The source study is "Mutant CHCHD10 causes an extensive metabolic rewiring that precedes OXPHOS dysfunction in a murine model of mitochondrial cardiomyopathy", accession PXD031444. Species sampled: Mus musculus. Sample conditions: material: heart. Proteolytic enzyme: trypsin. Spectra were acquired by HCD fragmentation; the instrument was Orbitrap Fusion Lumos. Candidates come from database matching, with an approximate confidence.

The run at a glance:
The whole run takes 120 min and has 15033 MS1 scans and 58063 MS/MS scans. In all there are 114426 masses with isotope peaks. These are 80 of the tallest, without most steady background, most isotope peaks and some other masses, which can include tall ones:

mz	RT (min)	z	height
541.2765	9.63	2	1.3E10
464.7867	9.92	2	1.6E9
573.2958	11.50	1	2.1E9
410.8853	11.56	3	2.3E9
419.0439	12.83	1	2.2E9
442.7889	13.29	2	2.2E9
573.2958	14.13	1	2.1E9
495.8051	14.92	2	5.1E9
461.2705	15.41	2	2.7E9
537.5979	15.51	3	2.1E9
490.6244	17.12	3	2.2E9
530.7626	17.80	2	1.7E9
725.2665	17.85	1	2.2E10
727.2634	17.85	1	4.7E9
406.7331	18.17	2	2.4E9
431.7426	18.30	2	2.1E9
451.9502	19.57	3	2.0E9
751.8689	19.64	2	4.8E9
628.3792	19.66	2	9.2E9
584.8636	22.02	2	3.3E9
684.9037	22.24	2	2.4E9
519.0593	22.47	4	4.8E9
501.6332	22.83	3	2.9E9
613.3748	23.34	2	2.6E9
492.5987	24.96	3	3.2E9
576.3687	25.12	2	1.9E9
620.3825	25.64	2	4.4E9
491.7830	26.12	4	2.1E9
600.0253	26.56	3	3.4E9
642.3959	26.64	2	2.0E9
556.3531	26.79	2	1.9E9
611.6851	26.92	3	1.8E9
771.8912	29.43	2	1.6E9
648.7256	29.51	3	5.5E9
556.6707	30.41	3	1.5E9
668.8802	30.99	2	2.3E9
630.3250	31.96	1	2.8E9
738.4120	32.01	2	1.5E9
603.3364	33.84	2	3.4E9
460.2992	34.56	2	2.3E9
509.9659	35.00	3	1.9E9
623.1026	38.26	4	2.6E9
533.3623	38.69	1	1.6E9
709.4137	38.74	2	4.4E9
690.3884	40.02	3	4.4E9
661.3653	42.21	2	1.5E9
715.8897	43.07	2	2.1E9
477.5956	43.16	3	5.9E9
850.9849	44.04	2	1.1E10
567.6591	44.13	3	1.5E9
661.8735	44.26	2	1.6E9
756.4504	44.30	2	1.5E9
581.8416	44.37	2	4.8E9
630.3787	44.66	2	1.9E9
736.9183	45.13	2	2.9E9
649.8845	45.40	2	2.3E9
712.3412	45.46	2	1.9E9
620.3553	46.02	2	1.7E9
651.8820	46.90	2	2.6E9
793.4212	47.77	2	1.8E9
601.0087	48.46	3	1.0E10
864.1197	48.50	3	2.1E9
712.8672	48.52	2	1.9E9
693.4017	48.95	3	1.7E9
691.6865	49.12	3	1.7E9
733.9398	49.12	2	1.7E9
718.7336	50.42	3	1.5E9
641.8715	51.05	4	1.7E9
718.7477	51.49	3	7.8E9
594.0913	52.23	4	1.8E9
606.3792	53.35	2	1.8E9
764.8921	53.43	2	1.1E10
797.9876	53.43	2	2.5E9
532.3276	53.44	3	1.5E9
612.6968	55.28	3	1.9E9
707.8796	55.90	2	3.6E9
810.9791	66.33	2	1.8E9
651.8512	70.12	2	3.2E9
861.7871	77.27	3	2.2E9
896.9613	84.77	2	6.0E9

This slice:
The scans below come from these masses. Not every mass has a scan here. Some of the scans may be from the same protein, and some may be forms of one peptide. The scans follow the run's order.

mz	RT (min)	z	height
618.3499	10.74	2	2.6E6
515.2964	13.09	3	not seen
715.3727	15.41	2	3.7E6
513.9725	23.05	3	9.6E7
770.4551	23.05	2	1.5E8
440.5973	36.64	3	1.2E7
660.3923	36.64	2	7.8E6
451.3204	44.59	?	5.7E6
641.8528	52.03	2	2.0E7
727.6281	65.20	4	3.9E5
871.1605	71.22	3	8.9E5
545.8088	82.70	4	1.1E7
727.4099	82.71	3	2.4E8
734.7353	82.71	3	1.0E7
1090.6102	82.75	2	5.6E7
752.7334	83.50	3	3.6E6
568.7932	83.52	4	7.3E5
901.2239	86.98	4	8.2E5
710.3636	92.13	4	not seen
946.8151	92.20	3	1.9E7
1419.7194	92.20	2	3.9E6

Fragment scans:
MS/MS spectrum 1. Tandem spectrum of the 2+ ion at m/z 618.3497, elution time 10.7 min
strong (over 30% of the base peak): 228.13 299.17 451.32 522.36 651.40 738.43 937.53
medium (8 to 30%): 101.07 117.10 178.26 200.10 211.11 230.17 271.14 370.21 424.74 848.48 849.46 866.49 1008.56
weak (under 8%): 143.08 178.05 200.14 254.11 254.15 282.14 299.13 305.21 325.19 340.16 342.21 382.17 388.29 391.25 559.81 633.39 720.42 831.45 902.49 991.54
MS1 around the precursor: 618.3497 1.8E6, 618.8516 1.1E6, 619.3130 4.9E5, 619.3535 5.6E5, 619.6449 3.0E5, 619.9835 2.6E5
Peaks accounted for: 101.07: immonium Q | 143.08: int AA | 200.10: int QA | 200.14: a2 | 211.11: b2-NH3 | 228.13: b2 | 271.14: int QAA | 282.14: b3-NH3 | 299.17: b3 | 305.21: cleaved tag | 342.21: a4 | 370.21: b4 | 424.74: y5-H2O++ | 451.32: y1 | 522.36: y2 | 559.81: y8-H2O++ | 633.39: y3-H2O | 651.40: y3 | 720.42: y4-H2O | 738.43: y4 | 848.48: y5-H2O | 849.46: y5-NH3 | 866.49: y5 | 937.53: y6 | 991.54: y7-NH3 | 1008.56: y7
Call: VQAAQSEAK[TMTpro]
Estimated probability: 0.99

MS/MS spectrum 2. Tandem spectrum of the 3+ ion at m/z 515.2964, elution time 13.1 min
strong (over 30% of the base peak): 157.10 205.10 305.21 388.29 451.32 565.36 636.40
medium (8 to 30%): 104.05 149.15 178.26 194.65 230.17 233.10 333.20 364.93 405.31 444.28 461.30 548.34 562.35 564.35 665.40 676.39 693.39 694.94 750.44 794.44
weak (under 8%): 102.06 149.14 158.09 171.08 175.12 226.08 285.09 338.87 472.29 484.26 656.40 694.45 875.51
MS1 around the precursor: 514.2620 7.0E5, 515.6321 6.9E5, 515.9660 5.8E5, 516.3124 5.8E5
Peaks accounted for: 102.06: immonium E | 104.05: immonium M | 205.10: a2 | 233.10: b2 | 305.21: cleaved tag | 333.20: b3++ | 451.32: y1 | 548.34: y2-NH3 | 565.36: y2 | 636.40: y3 | 656.40: y6++ | 665.40: b3 | 676.39: int K[TMTpro]EN | 750.44: y4 | 794.44: b4
Call: TMK[TMTpro]ENANK[TMTpro]
Estimated probability: 0.99

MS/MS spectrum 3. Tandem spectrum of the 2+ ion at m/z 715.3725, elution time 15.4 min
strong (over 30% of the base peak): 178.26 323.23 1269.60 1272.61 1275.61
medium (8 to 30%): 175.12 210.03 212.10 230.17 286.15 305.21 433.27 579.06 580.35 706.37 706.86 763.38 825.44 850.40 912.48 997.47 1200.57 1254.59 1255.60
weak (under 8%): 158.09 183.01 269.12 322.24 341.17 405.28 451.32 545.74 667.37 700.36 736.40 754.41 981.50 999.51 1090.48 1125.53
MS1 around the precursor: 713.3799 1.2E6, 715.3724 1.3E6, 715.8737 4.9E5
Peaks accounted for: 158.09: y1-NH3 | 175.12: y1 | 286.15: y2-NH3 | 305.21: cleaved tag | 405.28: a1 | 433.27: b1 | 580.35: b2 | 667.37: b3 | 706.37: prec-H2O++ | 706.86: prec-NH3++ | 736.40: b4-H2O | 754.41: b4 | 763.38: y7 | 825.44: b5 | 850.40: y8 | 912.48: b6 | 981.50: b7-H2O | 997.47: y9 | 999.51: b7
Call: [TMTpro]-QFSSASSQQR
Estimated probability: 0.99

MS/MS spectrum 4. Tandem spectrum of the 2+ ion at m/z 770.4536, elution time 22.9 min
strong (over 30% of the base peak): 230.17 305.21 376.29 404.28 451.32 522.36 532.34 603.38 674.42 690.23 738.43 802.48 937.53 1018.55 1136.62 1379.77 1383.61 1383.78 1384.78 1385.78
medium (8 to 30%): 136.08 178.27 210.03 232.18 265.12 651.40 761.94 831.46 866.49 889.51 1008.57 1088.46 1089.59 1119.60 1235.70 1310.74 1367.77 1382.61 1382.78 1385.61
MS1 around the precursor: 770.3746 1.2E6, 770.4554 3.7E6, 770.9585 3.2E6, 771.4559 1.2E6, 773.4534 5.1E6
Against scan 1, the neutral mass is about 304.21 Da heavier. Shared peaks include that scan's y1, y2, y3, y4, y5, y6 and y7. Shifted by that mass: that scan's b2 to 532.34, b3 to 603.38, b4 to 674.42.
Peaks accounted for: 305.21: cleaved tag | 376.29: a1 | 404.28: b1 | 451.32: y1 | 522.36: y2 | 532.34: b2 | 603.38: b3 | 651.40: y3 | 674.42: b4 | 738.43: y4 | 761.94: prec-NH3++ | 802.48: b5 | 866.49: y5 | 889.51: b6 | 937.53: y6 | 1008.57: y7 | 1018.55: b7 | 1089.59: b8 | 1119.60: y8-NH3 | 1136.62: y8
Call: [TMTpro]-VQAAQSEAK[TMTpro]
Estimated probability: 0.99

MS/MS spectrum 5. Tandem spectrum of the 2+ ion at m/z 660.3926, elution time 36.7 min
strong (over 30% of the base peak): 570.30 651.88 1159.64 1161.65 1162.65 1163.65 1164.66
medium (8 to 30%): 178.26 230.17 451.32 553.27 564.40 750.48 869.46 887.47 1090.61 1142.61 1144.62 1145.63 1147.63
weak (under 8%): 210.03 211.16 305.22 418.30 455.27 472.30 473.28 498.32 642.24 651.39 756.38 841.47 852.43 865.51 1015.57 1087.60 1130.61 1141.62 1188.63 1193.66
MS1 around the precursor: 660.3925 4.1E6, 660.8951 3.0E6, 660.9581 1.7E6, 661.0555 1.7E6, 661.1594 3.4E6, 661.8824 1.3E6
Peaks accounted for: 305.22: cleaved tag | 451.32: y1 | 455.27: b4 | 553.27: b5-NH3 | 564.40: y2 | 570.30: b5 | 651.39: prec-H2O++ | 651.88: prec-NH3++ | 750.48: y3 | 756.38: b6 | 841.47: a7 | 852.43: b7-NH3 | 865.51: y4 | 869.46: b7
Call: RVAQDWLK[TMTpro]
Estimated probability: 0.99

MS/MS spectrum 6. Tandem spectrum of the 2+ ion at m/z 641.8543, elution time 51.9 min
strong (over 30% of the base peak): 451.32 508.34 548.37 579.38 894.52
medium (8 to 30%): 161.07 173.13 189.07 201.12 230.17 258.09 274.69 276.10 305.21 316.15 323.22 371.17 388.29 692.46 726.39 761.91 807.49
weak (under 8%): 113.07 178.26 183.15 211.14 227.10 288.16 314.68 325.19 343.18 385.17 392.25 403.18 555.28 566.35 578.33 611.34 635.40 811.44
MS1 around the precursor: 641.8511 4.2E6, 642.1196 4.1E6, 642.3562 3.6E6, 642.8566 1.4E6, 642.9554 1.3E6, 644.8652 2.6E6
Peaks accounted for: 161.07: a2 | 173.13: int SI-CO | 189.07: b2 | 201.12: int SI | 258.09: b3-H2O | 276.10: b3 | 288.16: int SIS | 305.21: cleaved tag | 316.15: int ISD | 371.17: b4-H2O | 403.18: int SISD | 451.32: y1 | 508.34: y2 | 579.38: y3 | 692.46: y4 | 807.49: y5 | 894.52: y6
Call: GMSISDLAGK[TMTpro]
Estimated probability: 0.99

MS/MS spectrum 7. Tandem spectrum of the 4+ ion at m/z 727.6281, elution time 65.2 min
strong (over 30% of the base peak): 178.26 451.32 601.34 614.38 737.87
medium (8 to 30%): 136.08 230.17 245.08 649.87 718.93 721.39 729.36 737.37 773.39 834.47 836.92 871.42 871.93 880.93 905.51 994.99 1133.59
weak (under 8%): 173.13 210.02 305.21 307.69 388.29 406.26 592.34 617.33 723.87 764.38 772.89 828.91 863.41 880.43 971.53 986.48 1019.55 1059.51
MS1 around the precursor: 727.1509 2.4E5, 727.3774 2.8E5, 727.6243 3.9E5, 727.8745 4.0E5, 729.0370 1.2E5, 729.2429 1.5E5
Peaks accounted for: 136.08: immonium Y | 245.08: int DE | 305.21: cleaved tag | 307.69: y2++ | 406.26: b1 | 451.32: y1 | 592.34: b2 | 614.38: y2 | 721.39: b3 | 834.47: b4 | 905.51: b5 | 971.53: y5 | 1019.55: b6 | 1133.59: b7
Call: [TMTpro]-TWELANNM[Oxidation]QEAQSIDEIYK[TMTpro]
Estimated probability: 0.90

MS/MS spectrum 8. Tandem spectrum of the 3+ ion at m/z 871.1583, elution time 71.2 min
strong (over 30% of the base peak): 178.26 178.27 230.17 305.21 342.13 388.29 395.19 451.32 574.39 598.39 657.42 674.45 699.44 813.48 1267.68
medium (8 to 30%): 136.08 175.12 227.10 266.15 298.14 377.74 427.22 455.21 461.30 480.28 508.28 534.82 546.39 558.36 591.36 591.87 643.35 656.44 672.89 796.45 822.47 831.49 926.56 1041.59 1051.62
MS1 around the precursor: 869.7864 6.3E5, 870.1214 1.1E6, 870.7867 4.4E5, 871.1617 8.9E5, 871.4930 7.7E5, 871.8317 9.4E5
Peaks accounted for: 136.08: immonium Y | 227.10: int PE | 266.15: int PPA | 298.14: int PAE | 305.21: cleaved tag | 342.13: int PED | 377.74: b4-NH3++ | 395.19: int PPAE | 451.32: y1 | 455.21: int PEDI | 508.28: int PPAEL | 534.82: b7++ | 546.39: int LK[TMTpro] | 591.36: b8++ | 591.87: b8++ 13C | 598.39: y2 | 656.44: b3-H2O | 657.42: b3-NH3 | 672.89: b9++ | 674.45: b3 | 699.44: y3 | 796.45: y4-NH3 | 813.48: y4 | 926.56: y5 | 1041.59: y6 | 1051.62: b7-NH3 | 1267.68: y8
Call: QLK[TMTpro]PPAELYPEDINTFK[TMTpro]
Estimated probability: 0.99

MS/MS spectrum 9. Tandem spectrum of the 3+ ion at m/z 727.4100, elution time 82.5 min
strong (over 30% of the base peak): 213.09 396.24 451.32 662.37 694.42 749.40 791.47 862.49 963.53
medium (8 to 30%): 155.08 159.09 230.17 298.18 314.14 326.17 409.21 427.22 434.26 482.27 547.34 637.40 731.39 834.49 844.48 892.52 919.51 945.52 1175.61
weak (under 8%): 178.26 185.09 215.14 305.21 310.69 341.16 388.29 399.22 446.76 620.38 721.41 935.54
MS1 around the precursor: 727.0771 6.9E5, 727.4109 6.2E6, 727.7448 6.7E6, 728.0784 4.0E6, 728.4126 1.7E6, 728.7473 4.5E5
Peaks accounted for: 155.08: int PG | 159.09: immonium W | 185.09: int PD-CO | 213.09: int PD | 215.14: int IT | 305.21: cleaved tag | 310.69: y2-NH3++ | 314.14: int TPD | 326.17: int PDI | 341.16: int PGW | 396.24: y4++ | 399.22: int SITP | 427.22: int ITPD | 434.26: b1 | 446.76: y5++ | 451.32: y1 | 547.34: b2 | 620.38: y2-NH3 | 637.40: y2 | 662.37: b3 | 694.42: y3 | 721.41: prec-H2O+++ | 731.39: b4-H2O | 749.40: b4 | 791.47: y4 | 834.49: a5 | 844.48: b5-H2O | 862.49: b5 | 892.52: y5 | 935.54: a6 | 945.52: b6-H2O | 963.53: b6 | 1175.61: b8
Call: [TMTpro]-ELDSITPDITPGWK[TMTpro]
Estimated probability: 0.99

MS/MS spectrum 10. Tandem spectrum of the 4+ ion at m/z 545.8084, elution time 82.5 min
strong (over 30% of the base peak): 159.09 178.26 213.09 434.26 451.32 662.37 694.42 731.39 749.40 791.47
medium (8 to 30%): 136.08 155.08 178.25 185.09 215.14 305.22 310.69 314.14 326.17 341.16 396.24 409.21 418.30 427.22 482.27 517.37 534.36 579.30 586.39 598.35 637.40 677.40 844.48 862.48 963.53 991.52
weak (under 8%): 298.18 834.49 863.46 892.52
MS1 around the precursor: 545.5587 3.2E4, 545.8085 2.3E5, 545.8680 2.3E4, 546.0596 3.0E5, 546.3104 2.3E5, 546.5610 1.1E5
The same neutral mass as scan 9, in a different charge state and at about the same time. Recurring here: that scan's b5, b6, y1, y2, y3, y4, y4++ and y5.
Peaks accounted for: 155.08: int PG | 159.09: immonium W | 185.09: int PD-CO | 213.09: int PD | 215.14: int IT | 305.22: cleaved tag | 310.69: y2-NH3++ | 314.14: int TPD | 326.17: int PDI | 341.16: int PGW | 396.24: y4++ | 427.22: int ITPD | 434.26: b1 | 451.32: y1 | 637.40: y2 | 662.37: b3 | 677.40: y3-NH3 | 694.42: y3 | 731.39: b4-H2O | 749.40: b4 | 791.47: y4 | 834.49: a5 | 844.48: b5-H2O | 862.48: b5 | 892.52: y5 | 963.53: b6
Call: [TMTpro]-ELDSITPDITPGWK[TMTpro]
Estimated probability: 0.99

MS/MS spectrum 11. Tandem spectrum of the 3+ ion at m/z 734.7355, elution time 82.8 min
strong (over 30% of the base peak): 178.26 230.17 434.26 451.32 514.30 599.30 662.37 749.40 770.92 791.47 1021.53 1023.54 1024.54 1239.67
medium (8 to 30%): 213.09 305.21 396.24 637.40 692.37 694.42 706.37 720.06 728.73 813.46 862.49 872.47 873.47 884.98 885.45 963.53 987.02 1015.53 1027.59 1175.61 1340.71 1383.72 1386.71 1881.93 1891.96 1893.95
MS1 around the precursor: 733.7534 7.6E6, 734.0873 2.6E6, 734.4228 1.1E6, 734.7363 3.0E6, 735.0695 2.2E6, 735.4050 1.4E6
Peaks accounted for: nothing assigned
Call: no confident match

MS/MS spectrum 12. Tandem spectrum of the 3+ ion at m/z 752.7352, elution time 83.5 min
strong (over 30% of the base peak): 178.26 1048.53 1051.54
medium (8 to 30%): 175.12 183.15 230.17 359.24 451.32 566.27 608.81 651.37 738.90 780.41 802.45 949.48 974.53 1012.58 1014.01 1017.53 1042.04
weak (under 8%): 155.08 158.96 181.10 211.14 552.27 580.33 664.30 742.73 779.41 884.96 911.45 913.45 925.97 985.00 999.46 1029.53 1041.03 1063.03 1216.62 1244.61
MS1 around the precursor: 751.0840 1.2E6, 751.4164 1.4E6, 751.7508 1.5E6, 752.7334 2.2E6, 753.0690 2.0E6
Peaks accounted for: nothing assigned
Call: unknown

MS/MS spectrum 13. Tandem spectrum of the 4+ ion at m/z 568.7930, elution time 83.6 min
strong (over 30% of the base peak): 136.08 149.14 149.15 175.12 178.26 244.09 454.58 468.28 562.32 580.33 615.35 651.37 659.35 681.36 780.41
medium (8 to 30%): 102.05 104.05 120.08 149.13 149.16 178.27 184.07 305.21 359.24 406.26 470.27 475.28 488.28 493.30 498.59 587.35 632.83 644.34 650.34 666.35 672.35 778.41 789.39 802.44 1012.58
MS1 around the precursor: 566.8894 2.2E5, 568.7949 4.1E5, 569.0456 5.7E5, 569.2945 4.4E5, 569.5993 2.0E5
Peaks accounted for: nothing assigned
Call: unassigned

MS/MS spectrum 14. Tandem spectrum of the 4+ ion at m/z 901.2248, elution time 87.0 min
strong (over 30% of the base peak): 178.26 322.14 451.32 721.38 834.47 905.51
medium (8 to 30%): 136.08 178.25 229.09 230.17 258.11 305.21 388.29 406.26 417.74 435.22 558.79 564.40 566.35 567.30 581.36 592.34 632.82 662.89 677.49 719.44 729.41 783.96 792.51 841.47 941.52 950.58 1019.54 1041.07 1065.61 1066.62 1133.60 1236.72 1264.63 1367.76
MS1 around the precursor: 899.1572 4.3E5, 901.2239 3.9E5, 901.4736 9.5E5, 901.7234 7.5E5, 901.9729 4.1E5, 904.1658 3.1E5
Compared with scan 7, the neutral mass is about 694.39 Da heavier. The peaks in common include that scan's b1, b2, b3, b4, b5, b6, b7 and y1.
Peaks accounted for: 136.08: immonium Y | 229.09: int NN | 258.11: int QE | 305.21: cleaved tag | 406.26: b1 | 451.32: y1 | 566.35: y2 | 581.36: y4++ | 592.34: b2 | 662.89: y5++ | 719.44: y6++ | 721.38: b3 | 729.41: y3 | 783.96: y7++ | 834.47: b4 | 841.47: y8++ | 905.51: b5 | 941.52: y10++ | 1019.54: b6 | 1041.07: y12++ | 1133.60: b7 | 1264.63: b8
Call: [TMTpro]-TWELANNMQEAQSIDEIYK[TMTpro]YDK[TMTpro]
Estimated probability: 0.99

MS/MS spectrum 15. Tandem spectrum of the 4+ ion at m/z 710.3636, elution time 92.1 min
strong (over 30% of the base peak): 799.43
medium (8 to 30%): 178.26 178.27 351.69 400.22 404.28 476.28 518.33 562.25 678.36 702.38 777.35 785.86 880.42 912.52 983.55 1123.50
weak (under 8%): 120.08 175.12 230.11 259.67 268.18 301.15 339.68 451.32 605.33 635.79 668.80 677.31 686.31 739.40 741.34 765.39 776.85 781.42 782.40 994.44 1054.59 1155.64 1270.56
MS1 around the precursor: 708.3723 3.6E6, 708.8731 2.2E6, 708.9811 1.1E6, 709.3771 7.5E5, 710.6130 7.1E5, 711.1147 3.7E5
Peaks accounted for: 120.08: immonium F | 175.12: y1 | 230.11: int TQ | 301.15: int TQA | 351.69: y6++ | 400.22: y7++ | 404.28: b1 | 476.28: y4 | 518.33: b2 | 605.33: y5 | 678.36: b3 | 702.38: y6 | 765.39: b4 | 781.42: y7-H2O | 782.40: y7-NH3 | 799.43: y7 | 880.42: b5 | 912.52: y8 | 983.55: y9 | 1054.59: y10 | 1123.50: b7 | 1155.64: y11 | 1270.56: b8
Call: [TMTpro]-VNC[Carbamidomethyl]SDNEFTQALTAAIPPESLTR
Estimated probability: 0.99

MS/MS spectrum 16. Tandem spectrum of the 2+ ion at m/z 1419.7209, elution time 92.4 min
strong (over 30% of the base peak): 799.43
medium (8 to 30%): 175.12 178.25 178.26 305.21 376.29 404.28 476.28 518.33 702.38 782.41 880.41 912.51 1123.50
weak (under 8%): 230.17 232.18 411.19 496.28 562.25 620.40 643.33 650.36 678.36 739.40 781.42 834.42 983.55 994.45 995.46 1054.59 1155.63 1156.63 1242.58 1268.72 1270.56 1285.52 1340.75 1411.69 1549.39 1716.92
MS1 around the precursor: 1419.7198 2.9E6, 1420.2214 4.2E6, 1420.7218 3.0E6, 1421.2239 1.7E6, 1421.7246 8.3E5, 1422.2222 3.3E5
Same neutral mass as scan 15, in a different charge state and at about the same time. Shared peaks include that scan's y1, y4, y6, y7, y8, y9, y10 and y11.
Peaks accounted for: 175.12: y1 | 305.21: cleaved tag | 376.29: a1 | 404.28: b1 | 411.19: int PPES | 476.28: y4 | 518.33: b2 | 650.36: a3 | 678.36: b3 | 702.38: y6 | 781.42: y7-H2O | 782.41: y7-NH3 | 799.43: y7 | 880.41: b5 | 912.51: y8 | 983.55: y9 | 994.45: b6 | 995.46: b6 13C | 1054.59: y10 | 1123.50: b7 | 1155.63: y11 | 1156.63: y11 13C | 1268.72: y12 | 1270.56: b8
Call: [TMTpro]-VNC[Carbamidomethyl]SDNEFTQALTAAIPPESLTR
Estimated probability: 0.99

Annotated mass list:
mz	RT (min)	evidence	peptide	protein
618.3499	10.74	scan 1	VQAAQSEAK[TMTpro]	Immt
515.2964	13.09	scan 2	TMK[TMTpro]ENANK[TMTpro]	Mtap
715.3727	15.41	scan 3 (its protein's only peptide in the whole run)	[TMTpro]-QFSSASSQQR	Eif2b3 (rests on one peptide)
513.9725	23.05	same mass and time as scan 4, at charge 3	[TMTpro]-VQAAQSEAK[TMTpro]	Immt
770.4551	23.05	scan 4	[TMTpro]-VQAAQSEAK[TMTpro]	Immt
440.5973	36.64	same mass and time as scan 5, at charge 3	RVAQDWLK[TMTpro]	Immt
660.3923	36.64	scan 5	RVAQDWLK[TMTpro]	Immt
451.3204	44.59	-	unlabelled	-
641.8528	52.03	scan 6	GMSISDLAGK[TMTpro]	Immt
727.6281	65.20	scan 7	[TMTpro]-TWELANNM[Oxidation]QEAQSIDEIYK[TMTpro]	Cops5
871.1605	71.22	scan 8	QLK[TMTpro]PPAELYPEDINTFK[TMTpro]	Immt
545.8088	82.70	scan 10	[TMTpro]-ELDSITPDITPGWK[TMTpro]	Immt
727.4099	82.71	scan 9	[TMTpro]-ELDSITPDITPGWK[TMTpro]	Immt
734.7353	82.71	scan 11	unlabelled	-
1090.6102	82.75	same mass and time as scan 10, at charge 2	[TMTpro]-ELDSITPDITPGWK[TMTpro]	Immt
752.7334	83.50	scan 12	unlabelled	-
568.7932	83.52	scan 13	unlabelled	-
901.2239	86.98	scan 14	[TMTpro]-TWELANNMQEAQSIDEIYK[TMTpro]YDK[TMTpro]	Cops5
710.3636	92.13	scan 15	[TMTpro]-VNC[Carbamidomethyl]SDNEFTQALTAAIPPESLTR	Immt
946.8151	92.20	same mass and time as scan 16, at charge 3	[TMTpro]-VNC[Carbamidomethyl]SDNEFTQALTAAIPPESLTR	Immt
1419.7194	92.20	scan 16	[TMTpro]-VNC[Carbamidomethyl]SDNEFTQALTAAIPPESLTR	Immt

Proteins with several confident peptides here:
- Scans 1, 4, 5, 6, 8, 9, 10, 15 and 16: 6 peptides of MICOS complex subunit Mic60 (Immt, Q8CAQ8). These scans cover residues 344-352, 371-394, 600-622, 672-688 and 718-725 of its 757 residues.
- Scans 7 and 14: 2 peptides of COP9 signalosome complex subunit 5 (Cops5, O35864). These scans cover residues 12-33 of its 334 residues.